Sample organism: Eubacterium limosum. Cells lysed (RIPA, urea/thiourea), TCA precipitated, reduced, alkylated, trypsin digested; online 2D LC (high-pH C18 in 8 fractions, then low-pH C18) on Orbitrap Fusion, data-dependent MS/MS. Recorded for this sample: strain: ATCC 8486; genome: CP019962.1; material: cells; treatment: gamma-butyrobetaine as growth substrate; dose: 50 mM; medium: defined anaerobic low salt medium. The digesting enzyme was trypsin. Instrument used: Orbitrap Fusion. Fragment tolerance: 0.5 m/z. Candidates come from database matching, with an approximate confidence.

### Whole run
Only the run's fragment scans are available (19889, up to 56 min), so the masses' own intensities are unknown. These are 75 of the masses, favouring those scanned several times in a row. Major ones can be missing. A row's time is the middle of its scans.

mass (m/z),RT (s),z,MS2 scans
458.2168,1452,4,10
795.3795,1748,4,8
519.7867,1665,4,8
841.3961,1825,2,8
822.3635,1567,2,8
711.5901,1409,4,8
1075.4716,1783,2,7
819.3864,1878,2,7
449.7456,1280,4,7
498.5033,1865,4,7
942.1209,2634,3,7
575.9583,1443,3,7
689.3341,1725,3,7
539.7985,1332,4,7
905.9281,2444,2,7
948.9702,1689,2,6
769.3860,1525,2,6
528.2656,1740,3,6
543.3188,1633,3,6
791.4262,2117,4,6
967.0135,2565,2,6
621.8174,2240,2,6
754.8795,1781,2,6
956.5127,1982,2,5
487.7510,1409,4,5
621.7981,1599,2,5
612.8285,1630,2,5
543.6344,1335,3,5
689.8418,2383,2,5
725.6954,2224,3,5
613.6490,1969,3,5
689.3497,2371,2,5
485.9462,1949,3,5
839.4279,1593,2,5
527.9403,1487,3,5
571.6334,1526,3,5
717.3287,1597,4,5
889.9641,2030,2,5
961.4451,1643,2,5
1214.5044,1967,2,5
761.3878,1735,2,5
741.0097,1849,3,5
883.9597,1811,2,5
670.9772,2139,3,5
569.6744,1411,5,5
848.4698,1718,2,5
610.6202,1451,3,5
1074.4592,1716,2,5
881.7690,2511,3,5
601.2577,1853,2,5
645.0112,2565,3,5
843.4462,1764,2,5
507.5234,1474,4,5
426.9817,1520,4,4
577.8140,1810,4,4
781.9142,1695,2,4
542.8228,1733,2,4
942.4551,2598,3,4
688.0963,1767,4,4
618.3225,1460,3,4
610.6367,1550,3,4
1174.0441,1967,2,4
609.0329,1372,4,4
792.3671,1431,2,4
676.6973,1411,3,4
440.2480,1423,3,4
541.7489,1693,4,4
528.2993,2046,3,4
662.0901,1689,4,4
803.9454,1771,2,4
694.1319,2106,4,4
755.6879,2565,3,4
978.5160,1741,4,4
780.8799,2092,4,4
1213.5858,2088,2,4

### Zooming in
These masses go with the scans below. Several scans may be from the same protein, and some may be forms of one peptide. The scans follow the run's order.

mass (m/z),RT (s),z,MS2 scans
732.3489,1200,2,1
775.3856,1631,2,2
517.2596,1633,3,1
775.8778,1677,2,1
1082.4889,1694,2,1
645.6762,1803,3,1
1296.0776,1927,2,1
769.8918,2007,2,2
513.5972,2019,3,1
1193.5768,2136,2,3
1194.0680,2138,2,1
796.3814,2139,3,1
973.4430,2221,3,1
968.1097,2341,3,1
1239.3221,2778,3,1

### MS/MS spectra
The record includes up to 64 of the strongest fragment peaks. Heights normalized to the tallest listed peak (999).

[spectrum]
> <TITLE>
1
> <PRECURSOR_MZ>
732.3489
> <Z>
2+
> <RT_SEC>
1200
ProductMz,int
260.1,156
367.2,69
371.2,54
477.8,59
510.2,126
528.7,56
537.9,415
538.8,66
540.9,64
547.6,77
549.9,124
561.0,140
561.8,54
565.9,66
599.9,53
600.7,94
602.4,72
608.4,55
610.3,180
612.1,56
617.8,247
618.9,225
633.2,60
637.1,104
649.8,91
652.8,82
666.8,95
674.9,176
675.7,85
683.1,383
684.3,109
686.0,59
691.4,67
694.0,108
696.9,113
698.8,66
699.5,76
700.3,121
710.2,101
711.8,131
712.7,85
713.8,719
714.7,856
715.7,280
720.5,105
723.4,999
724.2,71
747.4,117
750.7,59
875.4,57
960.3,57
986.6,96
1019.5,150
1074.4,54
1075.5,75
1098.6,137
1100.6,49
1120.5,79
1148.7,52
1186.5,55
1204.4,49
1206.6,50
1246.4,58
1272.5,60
First choice: EDAEGSKEASAELK
Estimated confidence: 99%
Runners-up: none in contention
Protein: Pyruvate:ferredoxin oxidoreductase (nifJ, A0AAC9W427)
Fragment annotation:
* 723.4 = p-H2O^2
* 610.3 = y12^2
* 260.1 = y2
* 1019.5 = y10
* 510.2 = y10^2
* 700.3 = b7-NH3
* 747.4 = y7
* 1075.5 = b11
* 875.4 = y8
* 1186.5 = b12-H2O
* 371.2 = y3-H2O
* 1148.7 = y11
* 1204.4 = b12

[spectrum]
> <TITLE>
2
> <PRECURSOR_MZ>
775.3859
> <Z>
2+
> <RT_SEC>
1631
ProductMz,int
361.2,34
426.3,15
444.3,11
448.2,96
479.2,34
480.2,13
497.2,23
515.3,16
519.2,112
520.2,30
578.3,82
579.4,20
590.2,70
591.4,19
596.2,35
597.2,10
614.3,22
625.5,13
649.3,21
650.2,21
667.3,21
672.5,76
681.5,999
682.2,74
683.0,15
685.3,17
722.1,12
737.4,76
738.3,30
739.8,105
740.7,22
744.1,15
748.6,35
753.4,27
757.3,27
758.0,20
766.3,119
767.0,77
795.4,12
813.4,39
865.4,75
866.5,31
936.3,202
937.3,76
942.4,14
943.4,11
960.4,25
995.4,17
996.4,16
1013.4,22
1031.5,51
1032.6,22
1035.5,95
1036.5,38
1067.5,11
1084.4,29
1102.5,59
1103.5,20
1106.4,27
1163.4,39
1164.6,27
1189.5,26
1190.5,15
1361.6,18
First choice: STPTGAVAQFAASGER
Estimated confidence: 99%
Runners-up: none in contention
Protein: Pyruvate:ferredoxin oxidoreductase (nifJ, A0AAC9W427)
Fragment annotation:
* 681.5 = y14^2
* 936.3 = y9
* 766.3 = p-H2O^2
* 519.2 = y5
* 448.2 = y4
* 1035.5 = y10
* 737.4 = y7
* 937.3 = y9 iso1
* 865.4 = y8
* 590.2 = y6
* 1102.5 = b12
* 1031.5 = b11
* 813.4 = b9
* 1036.5 = y10 iso1
* 596.2 = b7-H2O
* 361.2 = y3
* 866.5 = y8 iso1
* 738.3 = y7 iso1
* 520.2 = y5 iso1
* 1084.4 = b12-H2O
* 1106.4 = y11
* 1189.5 = b13
* 960.4 = b10
* 497.2 = b6-H2O
* 614.3 = b7
* 1032.6 = b11 iso1
* 1013.4 = b11-H2O
* 667.3 = b8-H2O
* 1103.5 = b12 iso1
* 591.4 = y6 iso1
* 685.3 = b8
* 1190.5 = b13 iso1
* 942.4 = b10-H2O
* 795.4 = b9-H2O
* 597.2 = b7-H2O iso1

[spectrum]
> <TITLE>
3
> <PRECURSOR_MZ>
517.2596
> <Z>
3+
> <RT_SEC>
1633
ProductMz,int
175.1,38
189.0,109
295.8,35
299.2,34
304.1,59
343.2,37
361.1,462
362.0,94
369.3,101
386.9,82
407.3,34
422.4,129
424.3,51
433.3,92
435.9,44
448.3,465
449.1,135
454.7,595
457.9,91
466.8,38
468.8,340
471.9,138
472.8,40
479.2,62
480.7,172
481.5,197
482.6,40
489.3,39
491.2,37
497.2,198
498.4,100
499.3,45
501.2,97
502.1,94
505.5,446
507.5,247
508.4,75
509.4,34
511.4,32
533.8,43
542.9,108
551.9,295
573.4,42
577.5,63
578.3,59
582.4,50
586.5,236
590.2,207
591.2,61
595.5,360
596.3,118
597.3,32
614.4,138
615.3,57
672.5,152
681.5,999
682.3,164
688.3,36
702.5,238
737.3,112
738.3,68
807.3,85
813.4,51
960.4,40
Same neutral mass as scan 2, at another charge and at about the same time. The peaks in common include that scan's b9, b10, y3, y4, y6, y7 and y14^2.
First choice: STPTGAVAQFAASGER
Estimated confidence: 99%
Runners-up: none in contention
Protein: Pyruvate:ferredoxin oxidoreductase (nifJ, A0AAC9W427)
Fragment annotation:
* 681.5 = y14^2
* 448.3 = y4
* 361.1 = y3
* 595.5 = b13^2
* 468.8 = y9^2
* 551.9 = b12^2
* 586.5 = b13-H2O^2
* 590.2 = y6
* 497.2 = b6-H2O
* 480.7 = b10^2
* 471.9 = b10-H2O^2
* 449.1 = y4 iso1
* 737.3 = y7
* 189.0 = b2
* 542.9 = b12-H2O^2
* 369.3 = y7^2
* 501.2 = y5-H2O
* 362.0 = y3 iso1
* 433.3 = y8^2
* 738.3 = y7 iso1
* 591.2 = y6 iso1
* 304.1 = y2
* 813.4 = b9
* 582.4 = y12^2
* 960.4 = b10
* 175.1 = y1
* 688.3 = b15^2
* 295.8 = y6^2
* 407.3 = b9^2

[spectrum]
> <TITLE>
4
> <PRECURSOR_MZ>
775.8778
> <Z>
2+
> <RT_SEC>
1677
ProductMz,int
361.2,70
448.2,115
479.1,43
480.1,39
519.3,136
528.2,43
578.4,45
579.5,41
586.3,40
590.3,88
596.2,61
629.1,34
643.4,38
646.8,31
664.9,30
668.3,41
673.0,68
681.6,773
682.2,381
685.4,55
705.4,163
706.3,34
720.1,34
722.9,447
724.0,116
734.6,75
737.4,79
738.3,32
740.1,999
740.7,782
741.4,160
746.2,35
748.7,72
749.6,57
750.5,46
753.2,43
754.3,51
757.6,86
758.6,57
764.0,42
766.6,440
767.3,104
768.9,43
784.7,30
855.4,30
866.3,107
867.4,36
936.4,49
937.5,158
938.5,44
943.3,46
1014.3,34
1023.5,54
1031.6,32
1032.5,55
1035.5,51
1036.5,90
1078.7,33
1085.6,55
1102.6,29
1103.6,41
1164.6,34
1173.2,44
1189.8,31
Against scan 2, the neutral mass is about 0.98 Da heavier. Shared peaks include that scan's b8, y3, y4, y5, y6, y7 and y14^2.
First choice: STPTGAVAQ(deam)FAASGER
Estimated confidence: 98%
Runners-up: none in contention
Protein: Pyruvate:ferredoxin oxidoreductase (nifJ, A0AAC9W427)
Fragment annotation:
* 681.6 = y14^2
* 766.6 = p-H2O^2
* 937.5 = y9
* 519.3 = y5
* 448.2 = y4
* 866.3 = y8
* 1036.5 = y10
* 590.3 = y6
* 737.4 = y7
* 361.2 = y3
* 685.4 = b8
* 1032.5 = b11
* 1085.6 = b12-H2O
* 938.5 = y9 iso1
* 1103.6 = b12
* 586.3 = a7
* 867.4 = y8 iso1
* 1164.6 = y12
* 738.3 = y7 iso1

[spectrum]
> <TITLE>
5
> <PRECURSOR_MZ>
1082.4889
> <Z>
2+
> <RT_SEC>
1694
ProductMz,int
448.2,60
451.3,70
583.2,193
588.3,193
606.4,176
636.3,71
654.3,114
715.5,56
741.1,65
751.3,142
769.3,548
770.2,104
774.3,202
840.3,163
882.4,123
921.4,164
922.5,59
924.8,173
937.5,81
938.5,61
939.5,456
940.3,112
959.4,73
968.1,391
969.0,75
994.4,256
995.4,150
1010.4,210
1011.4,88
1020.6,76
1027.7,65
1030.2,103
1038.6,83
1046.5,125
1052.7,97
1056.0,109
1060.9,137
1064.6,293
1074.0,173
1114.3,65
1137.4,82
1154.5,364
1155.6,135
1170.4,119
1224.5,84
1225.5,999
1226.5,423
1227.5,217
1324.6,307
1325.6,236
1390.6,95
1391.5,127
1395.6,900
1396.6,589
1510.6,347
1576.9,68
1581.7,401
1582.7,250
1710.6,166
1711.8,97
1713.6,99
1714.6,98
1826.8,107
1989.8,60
First choice: TQSHEADAVAC(cam)GYWHLYR
Estimated confidence: 99%
Runners-up: none in contention
Protein: Pyruvate:ferredoxin oxidoreductase (nifJ, A0AAC9W427)
Fragment annotation:
* 1225.5 = y9
* 1395.6 = y11
* 1396.6 = y11 iso1
* 769.3 = b7
* 939.5 = b9
* 1226.5 = y9 iso1
* 1581.7 = y13
* 968.1 = y16^2
* 1154.5 = y8
* 1510.6 = y12
* 1324.6 = y10
* 994.4 = y7
* 1582.7 = y13 iso1
* 1325.6 = y10 iso1
* 1227.5 = b12
* 1010.4 = b10
* 774.3 = y5
* 588.3 = y4
* 583.2 = b5
* 1710.6 = y14
* 921.4 = b9-H2O
* 840.3 = b8
* 995.4 = y7 iso1
* 751.3 = b7-H2O
* 1155.6 = y8 iso1
* 1170.4 = b11
* 654.3 = b6
* 940.3 = b9 iso1
* 1826.8 = b16
* 770.2 = b7 iso1
* 1713.6 = b15
* 1714.6 = b15 iso1
* 1390.6 = b13
* 1011.4 = b10 iso1
* 1137.4 = y8-NH3
* 937.5 = y6
* 636.3 = b6-H2O
* 451.3 = y3
* 741.1 = a7
* 938.5 = y6 iso1
* 1989.8 = b17

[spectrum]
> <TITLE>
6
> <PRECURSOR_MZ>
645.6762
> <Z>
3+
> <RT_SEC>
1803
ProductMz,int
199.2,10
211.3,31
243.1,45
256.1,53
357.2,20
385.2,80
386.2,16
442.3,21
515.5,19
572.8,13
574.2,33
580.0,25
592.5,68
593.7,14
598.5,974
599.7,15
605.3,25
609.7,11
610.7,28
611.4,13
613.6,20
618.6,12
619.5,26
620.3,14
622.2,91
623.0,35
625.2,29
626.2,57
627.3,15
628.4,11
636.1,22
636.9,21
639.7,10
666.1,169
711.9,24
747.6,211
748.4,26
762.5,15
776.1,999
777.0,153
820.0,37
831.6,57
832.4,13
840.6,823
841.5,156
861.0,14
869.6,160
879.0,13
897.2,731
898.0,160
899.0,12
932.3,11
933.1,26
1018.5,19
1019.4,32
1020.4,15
First choice: AALEGYSVDDQVLADKLK
Estimated confidence: 99%
Runners-up: none in contention
Protein: Pyruvate:ferredoxin oxidoreductase (nifJ, A0AAC9W427)
Fragment annotation:
* 776.1 = y14^2
* 598.5 = y16^3
* 840.6 = y15^2
* 897.2 = y16^2
* 747.6 = y13^2
* 666.1 = y12^2
* 622.2 = y11^2 or y17^3
* 385.2 = b4
* 831.6 = y15-H2O^2
* 256.1 = b3
* 574.2 = y5
* 605.3 = b6
* 442.3 = b5
* 357.2 = a4
* 386.2 = b4 iso1

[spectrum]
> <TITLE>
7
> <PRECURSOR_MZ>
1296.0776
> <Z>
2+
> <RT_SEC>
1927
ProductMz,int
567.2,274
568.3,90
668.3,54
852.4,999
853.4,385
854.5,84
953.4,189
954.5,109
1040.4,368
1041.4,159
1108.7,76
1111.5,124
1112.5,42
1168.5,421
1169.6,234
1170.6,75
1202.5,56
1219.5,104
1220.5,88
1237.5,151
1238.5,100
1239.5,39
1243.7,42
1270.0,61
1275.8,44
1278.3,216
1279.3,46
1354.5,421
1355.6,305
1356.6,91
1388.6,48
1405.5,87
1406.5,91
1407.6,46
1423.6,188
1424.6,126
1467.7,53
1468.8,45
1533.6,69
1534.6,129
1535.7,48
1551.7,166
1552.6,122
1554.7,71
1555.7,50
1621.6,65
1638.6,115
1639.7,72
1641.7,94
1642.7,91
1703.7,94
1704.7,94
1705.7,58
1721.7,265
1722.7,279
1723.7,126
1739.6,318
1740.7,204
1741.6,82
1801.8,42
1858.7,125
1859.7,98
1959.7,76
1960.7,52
First choice: MMIANATGC(cam)SSIWGASTPSTPYC(cam)K
Estimated confidence: 99%
Runners-up: none in contention
Protein: Pyruvate:ferredoxin oxidoreductase (nifJ, A0AAC9W427)
Fragment annotation:
* 852.4 = y7
* 1354.5 = y12
* 1168.5 = y11
* 853.4 = y7 iso1
* 1040.4 = y9
* 1739.6 = b17
* 1355.6 = y12 iso1
* 567.2 = y4
* 1721.7 = b17-H2O
* 1169.6 = y11 iso1
* 1740.7 = b17 iso1
* 953.4 = y8
* 1423.6 = b13
* 1551.7 = b15
* 1041.4 = y9 iso1
* 1237.5 = b12
* 1534.6 = b15-NH3
* 1424.6 = b13 iso1
* 1858.7 = y17
* 1111.5 = y10
* 1552.6 = b15 iso1
* 1638.6 = b16
* 954.5 = y8 iso1
* 1219.5 = b12-H2O
* 1238.5 = b12 iso1
* 1859.7 = y17 iso1
* 1641.7 = y15
* 1642.7 = y15 iso1
* 1406.5 = b13-NH3
* 568.3 = y4 iso1
* 1405.5 = b13-H2O
* 1959.7 = y18
* 1108.7 = y21^2
* 1639.7 = b16 iso1
* 1554.7 = y14
* 1533.6 = b15-H2O
* 1621.6 = b16-NH3
* 668.3 = y5
* 1467.7 = y13
* 1960.7 = y18 iso1
* 1555.7 = y14 iso1
* 1535.7 = b15-NH3 iso1
* 1407.6 = b13-NH3 iso1
* 1468.8 = y13 iso1
* 1801.8 = y16
* 1112.5 = y10 iso1

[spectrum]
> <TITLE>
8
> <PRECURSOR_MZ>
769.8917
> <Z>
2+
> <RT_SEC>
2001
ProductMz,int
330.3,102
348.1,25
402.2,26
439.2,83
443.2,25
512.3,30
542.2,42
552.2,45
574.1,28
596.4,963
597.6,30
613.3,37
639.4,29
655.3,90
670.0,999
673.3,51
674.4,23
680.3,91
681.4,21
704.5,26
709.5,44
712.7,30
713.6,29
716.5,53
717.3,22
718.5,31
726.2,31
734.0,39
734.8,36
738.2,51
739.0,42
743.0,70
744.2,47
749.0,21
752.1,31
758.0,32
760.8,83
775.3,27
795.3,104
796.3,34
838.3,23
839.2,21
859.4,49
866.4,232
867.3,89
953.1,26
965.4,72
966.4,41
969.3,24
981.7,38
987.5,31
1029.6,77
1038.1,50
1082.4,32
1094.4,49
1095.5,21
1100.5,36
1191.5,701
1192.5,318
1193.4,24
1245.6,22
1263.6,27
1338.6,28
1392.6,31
First choice: LSFPEVADQLYEK
Estimated confidence: 99%
Runners-up: none in contention
Protein: Pyruvate:ferredoxin oxidoreductase (nifJ, A0AAC9W427)
Fragment annotation:
* 670.0 = y11^2
* 596.4 = y10^2
* 1191.5 = y10
* 1192.5 = y10 iso1
* 866.4 = y7
* 795.3 = y6
* 330.3 = b3-H2O
* 680.3 = y5
* 655.3 = b6-H2O
* 867.3 = y7 iso1
* 760.8 = p-H2O^2
* 439.2 = y3
* 965.4 = y8
* 673.3 = b6
* 859.4 = b8
* 1094.4 = y9
* 552.2 = y4
* 966.4 = y8 iso1
* 1100.5 = b10
* 796.3 = y6 iso1
* 1082.4 = b10-H2O
* 987.5 = b9
* 1392.6 = b12
* 1338.6 = y11
* 1263.6 = b11
* 348.1 = b3
* 969.3 = b9-H2O
* 674.4 = b6 iso1
* 1245.6 = b11-H2O
* 681.4 = y5 iso1
* 1095.5 = y9 iso1

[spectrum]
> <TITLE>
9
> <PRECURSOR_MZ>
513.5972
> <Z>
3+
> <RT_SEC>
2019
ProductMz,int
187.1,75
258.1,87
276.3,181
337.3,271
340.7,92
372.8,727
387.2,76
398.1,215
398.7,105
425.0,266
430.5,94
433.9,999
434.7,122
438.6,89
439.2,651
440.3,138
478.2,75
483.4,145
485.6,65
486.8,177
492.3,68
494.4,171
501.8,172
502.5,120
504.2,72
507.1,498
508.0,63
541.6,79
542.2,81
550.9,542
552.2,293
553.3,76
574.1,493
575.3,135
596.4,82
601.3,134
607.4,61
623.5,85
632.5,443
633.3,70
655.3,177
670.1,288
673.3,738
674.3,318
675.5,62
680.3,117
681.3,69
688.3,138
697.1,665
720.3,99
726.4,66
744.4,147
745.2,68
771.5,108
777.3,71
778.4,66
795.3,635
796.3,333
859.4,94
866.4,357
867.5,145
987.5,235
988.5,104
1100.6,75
Same neutral mass as scan 8, at another charge and at about the same time. Shared peaks include that scan's b10, y3, y4, y5, y6, y7, y10^2 and y11^2.
First choice: LSFPEVADQLYEK
Estimated confidence: 99%
Runners-up: none in contention
Protein: Pyruvate:ferredoxin oxidoreductase (nifJ, A0AAC9W427)
Fragment annotation:
* 433.9 = y7^2
* 673.3 = b6
* 372.8 = b7^2
* 697.1 = b12^2
* 439.2 = y3
* 795.3 = y6
* 550.9 = b10^2
* 632.5 = b11^2
* 866.4 = y7
* 796.3 = y6 iso1
* 674.3 = b6 iso1
* 552.2 = y4
* 670.1 = y11^2
* 337.3 = b6^2
* 987.5 = b9
* 398.1 = y6^2
* 276.3 = y2
* 655.3 = b6-H2O
* 494.4 = b9^2
* 744.4 = b7
* 867.5 = y7 iso1
* 483.4 = y8^2
* 440.3 = y3 iso1
* 680.3 = y5
* 988.5 = b9 iso1
* 430.5 = b8^2
* 859.4 = b8
* 340.7 = y5^2
* 258.1 = y2-H2O
* 596.4 = y10^2
* 553.3 = y4 iso1
* 1100.6 = b10
* 777.3 = y6-H2O
* 726.4 = b7-H2O

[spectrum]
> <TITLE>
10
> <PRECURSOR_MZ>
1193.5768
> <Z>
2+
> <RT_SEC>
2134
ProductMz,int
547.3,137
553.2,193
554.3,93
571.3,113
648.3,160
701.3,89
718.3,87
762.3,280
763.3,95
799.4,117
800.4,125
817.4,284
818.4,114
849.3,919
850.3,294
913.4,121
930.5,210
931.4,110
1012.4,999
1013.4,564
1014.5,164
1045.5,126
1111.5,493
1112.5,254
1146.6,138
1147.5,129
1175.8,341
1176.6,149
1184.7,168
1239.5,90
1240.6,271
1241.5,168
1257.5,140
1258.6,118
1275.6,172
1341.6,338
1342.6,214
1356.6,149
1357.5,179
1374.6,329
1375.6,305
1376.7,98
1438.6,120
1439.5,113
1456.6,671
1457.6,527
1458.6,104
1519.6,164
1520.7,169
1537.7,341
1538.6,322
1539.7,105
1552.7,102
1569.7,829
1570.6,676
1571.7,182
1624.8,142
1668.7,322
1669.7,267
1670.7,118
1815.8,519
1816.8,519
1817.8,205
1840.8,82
First choice: EDINVFVLDTEVYSNTGGQASK
Estimated confidence: 99%
Runners-up: none in contention
Protein: Pyruvate:ferredoxin oxidoreductase (nifJ, A0AAC9W427)
Fragment annotation:
* 1012.4 = y10
* 849.3 = y9
* 1569.7 = y15
* 1570.6 = y15 iso1
* 1456.6 = y14
* 1013.4 = y10 iso1
* 1457.6 = y14 iso1
* 1815.8 = y17
* 1816.8 = y17 iso1
* 1111.5 = y11
* 1537.7 = b13
* 1341.6 = y13
* 1374.6 = b12
* 1668.7 = y16
* 1538.6 = b13 iso1
* 1375.6 = b12 iso1
* 850.3 = y9 iso1
* 817.4 = b7
* 762.3 = y8
* 1240.6 = y12
* 1669.7 = y16 iso1
* 1112.5 = y11 iso1
* 1342.6 = y13 iso1
* 930.5 = b8
* 553.2 = b5-H2O
* 1357.5 = b12-NH3
* 1275.6 = b11
* 1520.7 = b13-NH3
* 1184.7 = p-H2O^2
* 1241.5 = y12 iso1
* 1519.6 = b13-H2O
* 648.3 = y7
* 1356.6 = b12-H2O
* 1624.8 = b14
* 1257.5 = b11-H2O
* 1146.6 = b10
* 547.3 = y6
* 1045.5 = b9
* 800.4 = b7-NH3
* 913.4 = b8-NH3
* 1438.6 = y14-H2O
* 1258.6 = b11-H2O iso1
* 799.4 = b7-H2O
* 818.4 = b7 iso1
* 1439.5 = y14-H2O iso1
* 571.3 = b5
* 931.4 = b8 iso1
* 1552.7 = y15-NH3
* 763.3 = y8 iso1
* 701.3 = b6-NH3
* 718.3 = b6

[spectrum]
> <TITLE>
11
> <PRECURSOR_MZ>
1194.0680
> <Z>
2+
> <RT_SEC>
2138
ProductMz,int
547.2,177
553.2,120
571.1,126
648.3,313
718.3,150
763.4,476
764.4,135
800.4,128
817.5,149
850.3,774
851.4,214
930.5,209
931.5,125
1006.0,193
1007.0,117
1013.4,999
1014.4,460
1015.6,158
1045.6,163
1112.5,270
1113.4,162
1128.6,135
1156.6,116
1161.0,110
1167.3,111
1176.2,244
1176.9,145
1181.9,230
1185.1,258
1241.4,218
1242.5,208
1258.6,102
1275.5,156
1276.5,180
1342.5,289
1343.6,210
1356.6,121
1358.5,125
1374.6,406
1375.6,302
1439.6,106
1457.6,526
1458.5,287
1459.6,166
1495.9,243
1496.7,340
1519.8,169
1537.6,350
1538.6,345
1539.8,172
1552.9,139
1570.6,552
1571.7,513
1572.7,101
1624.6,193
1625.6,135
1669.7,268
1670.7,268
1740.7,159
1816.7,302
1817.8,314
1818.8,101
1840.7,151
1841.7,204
Relative to scan 10, this peptide measures about 0.98 Da heavier. Shared peaks include scan 10's b8, b9, b11, b12, b13, b14, y6 and y7.
First choice: EDINVFVLDTEVYSN(deam)TGGQASK
Estimated confidence: 98%
Runners-up: none in contention
Protein: Pyruvate:ferredoxin oxidoreductase (nifJ, A0AAC9W427)
Fragment annotation:
* 1013.4 = y10
* 850.3 = y9
* 1570.6 = y15
* 1457.6 = y14
* 1571.7 = y15 iso1
* 763.4 = y8
* 1014.4 = y10 iso1
* 1374.6 = b12
* 1537.6 = b13
* 1538.6 = b13 iso1
* 1817.8 = y17 iso1
* 648.3 = y7
* 1375.6 = b12 iso1
* 1816.7 = y17
* 1342.5 = y13
* 1458.5 = y14 iso1
* 1112.5 = y11
* 1670.7 = y16 iso1
* 1669.7 = y16
* 1185.1 = p-H2O^2
* 1241.4 = y12
* 851.4 = y9 iso1
* 1343.6 = y13 iso1
* 930.5 = b8
* 1242.5 = y12 iso1
* 1841.7 = b16 iso1
* 1624.6 = b14
* 547.2 = y6
* 1519.8 = b13-H2O
* 1045.6 = b9
* 1113.4 = y11 iso1
* 1275.5 = b11
* 1840.7 = b16
* 718.3 = b6
* 817.5 = b7
* 764.4 = y8 iso1
* 1625.6 = b14 iso1
* 1128.6 = b10-H2O
* 800.4 = b7-NH3
* 571.1 = b5
* 931.5 = b8 iso1
* 1356.6 = b12-H2O
* 553.2 = b5-H2O
* 1439.6 = y14-H2O
* 1258.6 = b11-NH3

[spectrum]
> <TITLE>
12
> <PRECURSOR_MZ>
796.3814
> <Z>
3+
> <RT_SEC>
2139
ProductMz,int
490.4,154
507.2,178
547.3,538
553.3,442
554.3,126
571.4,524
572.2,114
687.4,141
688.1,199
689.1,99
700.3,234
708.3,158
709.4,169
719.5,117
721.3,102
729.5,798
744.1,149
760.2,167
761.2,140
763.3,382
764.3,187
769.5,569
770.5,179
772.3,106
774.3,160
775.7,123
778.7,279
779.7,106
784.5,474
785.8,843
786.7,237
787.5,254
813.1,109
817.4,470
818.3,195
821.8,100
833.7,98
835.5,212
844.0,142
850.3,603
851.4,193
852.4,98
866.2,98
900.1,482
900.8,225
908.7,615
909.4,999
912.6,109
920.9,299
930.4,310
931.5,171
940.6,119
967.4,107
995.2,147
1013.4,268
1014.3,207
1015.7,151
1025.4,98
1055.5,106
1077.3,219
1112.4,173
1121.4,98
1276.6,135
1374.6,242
Same neutral mass as scan 11, in a different charge state and at about the same time. The peaks in common include scan 11's b7, b8, b12, y6, y8, y9, y10 and y11.
First choice: EDINVFVLDTEVYSN(deam)TGGQASK
Estimated confidence: 95%
Runners-up: none in contention
Protein: Pyruvate:ferredoxin oxidoreductase (nifJ, A0AAC9W427)
Fragment annotation:
* 785.8 = y15^2
* 729.5 = y14^2
* 908.7 = y17^2
* 850.3 = y9
* 769.5 = b13^2
* 547.3 = y6
* 571.4 = b5
* 817.4 = b7
* 553.3 = b5-H2O
* 763.3 = y8
* 930.4 = b8
* 920.9 = b16^2
* 1013.4 = y10
* 1374.6 = b12
* 700.3 = b6-H2O
* 835.5 = y16^2
* 1014.3 = y10 iso1
* 688.1 = b12^2
* 818.3 = b7 iso1
* 851.4 = y9 iso1
* 764.3 = y8 iso1
* 507.2 = y10^2
* 1112.4 = y11
* 931.5 = b8 iso1
* 1015.7 = y19^2
* 554.3 = b5-H2O iso1
* 940.6 = b17-H2O^2
* 572.2 = b5 iso1
* 813.1 = b14^2

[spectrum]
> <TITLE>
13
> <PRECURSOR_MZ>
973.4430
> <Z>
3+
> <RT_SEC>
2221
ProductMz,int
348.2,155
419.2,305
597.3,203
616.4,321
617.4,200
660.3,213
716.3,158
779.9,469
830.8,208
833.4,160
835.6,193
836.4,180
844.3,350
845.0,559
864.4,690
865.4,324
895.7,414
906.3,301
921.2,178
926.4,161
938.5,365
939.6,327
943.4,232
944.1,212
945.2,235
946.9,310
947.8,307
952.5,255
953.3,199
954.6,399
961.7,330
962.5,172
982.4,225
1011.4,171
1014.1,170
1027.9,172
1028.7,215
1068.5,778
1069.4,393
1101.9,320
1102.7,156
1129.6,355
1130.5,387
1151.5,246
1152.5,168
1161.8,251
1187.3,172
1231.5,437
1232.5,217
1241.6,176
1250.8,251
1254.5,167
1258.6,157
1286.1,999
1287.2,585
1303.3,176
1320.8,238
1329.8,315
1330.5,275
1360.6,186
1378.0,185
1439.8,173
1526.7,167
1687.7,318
First choice: GQGPAWANSLFEDNAEYGFGM(ox)LQASNK
Estimated confidence: 99%
Runners-up: none in contention
Protein: Pyruvate:ferredoxin oxidoreductase (nifJ, A0AAC9W427)
Fragment annotation:
* 1286.1 = b24^2
* 1068.5 = y10
* 864.4 = y8
* 779.9 = b15^2
* 1231.5 = y11
* 895.7 = y16^2
* 954.6 = b18^2
* 1069.4 = y10 iso1
* 1129.6 = b11
* 844.3 = b16^2
* 865.4 = y8 iso1
* 616.4 = y11^2
* 1687.7 = b16
* 1329.8 = b25^2
* 419.2 = y4
* 1250.8 = b23^2
* 1161.8 = y21^2
* 1320.8 = b25-H2O^2
* 982.4 = b10
* 1232.5 = y11 iso1
* 660.3 = y6
* 830.8 = y15^2
* 597.3 = b6
* 835.6 = b16-H2O^2
* 1360.6 = y12
* 1241.6 = b23-H2O^2 or b12-NH3
* 1027.9 = b19^2
* 1011.4 = y9
* 1254.5 = y22^2
* 926.4 = b17^2
* 716.3 = y13^2
* 1258.6 = b12
* 348.2 = y3

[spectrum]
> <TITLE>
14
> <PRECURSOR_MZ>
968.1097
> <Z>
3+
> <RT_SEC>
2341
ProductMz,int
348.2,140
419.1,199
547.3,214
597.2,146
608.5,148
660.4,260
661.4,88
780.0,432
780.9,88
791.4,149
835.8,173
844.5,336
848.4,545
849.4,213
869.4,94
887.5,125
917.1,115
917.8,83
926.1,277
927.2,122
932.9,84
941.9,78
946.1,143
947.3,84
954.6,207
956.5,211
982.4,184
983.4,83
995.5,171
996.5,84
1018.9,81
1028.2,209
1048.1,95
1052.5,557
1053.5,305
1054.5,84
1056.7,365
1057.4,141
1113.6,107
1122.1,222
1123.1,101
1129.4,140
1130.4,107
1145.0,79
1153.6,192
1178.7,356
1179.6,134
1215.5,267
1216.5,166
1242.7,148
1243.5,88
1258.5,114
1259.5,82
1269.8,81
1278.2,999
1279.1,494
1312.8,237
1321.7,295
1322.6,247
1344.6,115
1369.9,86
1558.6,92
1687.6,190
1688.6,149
Compared with scan 13, the neutral mass is about 16.00 Da lighter. Recurring here: scan 13's b16, b16^2, b17^2, b18^2, b19^2, y3, y4 and y6. Moved by the same mass, divided by the ion's charge: that scan's b23^2 to 1242.7, b24^2 to 1278.2, y8 to 848.4, y9 to 995.5, y10 to 1052.5.
First choice: GQGPAWANSLFEDNAEYGFGMLQASNK
Estimated confidence: 99%
Runners-up: none in contention
Protein: Pyruvate:ferredoxin oxidoreductase (nifJ, A0AAC9W427)
Fragment annotation:
* 1278.2 = b24^2
* 1052.5 = y10
* 848.4 = y8
* 780.0 = b15^2
* 1056.7 = b20^2
* 1178.7 = b22^2
* 844.5 = b16^2
* 1053.5 = y10 iso1
* 1321.7 = b25^2 or y24-H2O^2
* 926.1 = b17^2
* 1215.5 = y11
* 660.4 = y6
* 1312.8 = b25-H2O^2
* 1122.1 = b21^2
* 547.3 = y5
* 849.4 = y8 iso1
* 1028.2 = b19^2
* 954.6 = b18^2
* 419.1 = y4
* 1153.6 = y21^2
* 1687.6 = b16
* 982.4 = b10
* 995.5 = y9
* 1216.5 = y11 iso1
* 1688.6 = b16 iso1
* 791.4 = y7
* 1242.7 = b23^2
* 608.5 = y11^2
* 597.2 = b6
* 348.2 = y3
* 1129.4 = b11
* 887.5 = y16^2
* 1344.6 = y12
* 917.1 = b17-H2O^2
* 1258.5 = b12
* 1130.4 = b11 iso1
* 869.4 = b9
* 1558.6 = b15
* 661.4 = y6 iso1
* 996.5 = y9 iso1
* 983.4 = b10 iso1
* 1259.5 = b12 iso1
* 1018.9 = b19-H2O^2

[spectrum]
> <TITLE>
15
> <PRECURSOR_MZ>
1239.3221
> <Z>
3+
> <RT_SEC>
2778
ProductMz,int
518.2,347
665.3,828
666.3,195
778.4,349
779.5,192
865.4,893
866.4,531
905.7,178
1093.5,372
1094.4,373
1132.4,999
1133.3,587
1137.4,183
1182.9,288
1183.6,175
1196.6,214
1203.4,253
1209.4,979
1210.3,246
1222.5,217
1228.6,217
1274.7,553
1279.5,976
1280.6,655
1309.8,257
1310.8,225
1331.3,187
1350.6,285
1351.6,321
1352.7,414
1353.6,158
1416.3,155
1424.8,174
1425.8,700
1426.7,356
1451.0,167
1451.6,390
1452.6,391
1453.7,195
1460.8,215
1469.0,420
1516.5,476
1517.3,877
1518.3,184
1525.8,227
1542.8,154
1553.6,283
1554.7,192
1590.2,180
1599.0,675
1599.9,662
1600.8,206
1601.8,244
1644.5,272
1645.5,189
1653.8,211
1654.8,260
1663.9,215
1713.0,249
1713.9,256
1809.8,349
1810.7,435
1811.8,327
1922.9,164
First choice: none found

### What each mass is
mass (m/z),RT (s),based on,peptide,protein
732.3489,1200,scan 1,EDAEGSKEASAELK,nifJ
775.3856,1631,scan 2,STPTGAVAQFAASGER,nifJ
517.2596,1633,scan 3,STPTGAVAQFAASGER,nifJ
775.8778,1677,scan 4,STPTGAVAQ(deam)FAASGER,nifJ
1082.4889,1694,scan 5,TQSHEADAVAC(cam)GYWHLYR,nifJ
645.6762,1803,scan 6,AALEGYSVDDQVLADKLK,nifJ
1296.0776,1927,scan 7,MMIANATGC(cam)SSIWGASTPSTPYC(cam)K,nifJ
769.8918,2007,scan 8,LSFPEVADQLYEK,nifJ
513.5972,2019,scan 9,LSFPEVADQLYEK,nifJ
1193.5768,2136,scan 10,EDINVFVLDTEVYSNTGGQASK,nifJ
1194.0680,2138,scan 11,EDINVFVLDTEVYSN(deam)TGGQASK,nifJ
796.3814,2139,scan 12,EDINVFVLDTEVYSN(deam)TGGQASK,nifJ
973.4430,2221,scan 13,GQGPAWANSLFEDNAEYGFGM(ox)LQASNK,nifJ
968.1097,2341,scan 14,GQGPAWANSLFEDNAEYGFGMLQASNK,nifJ
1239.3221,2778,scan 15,unlabelled,-

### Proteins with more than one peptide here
- Scans 1, 2, 3, 4, 5, 6, 7, 8, 9, 10, 11, 12, 13 and 14: 8 peptides of Pyruvate:ferredoxin oxidoreductase (nifJ, A0AAC9W427). These scans cover residues 833-856, 860-886, 918-949, 988-1025, 1089-1106 and 1146-1158 of its 1178 residues.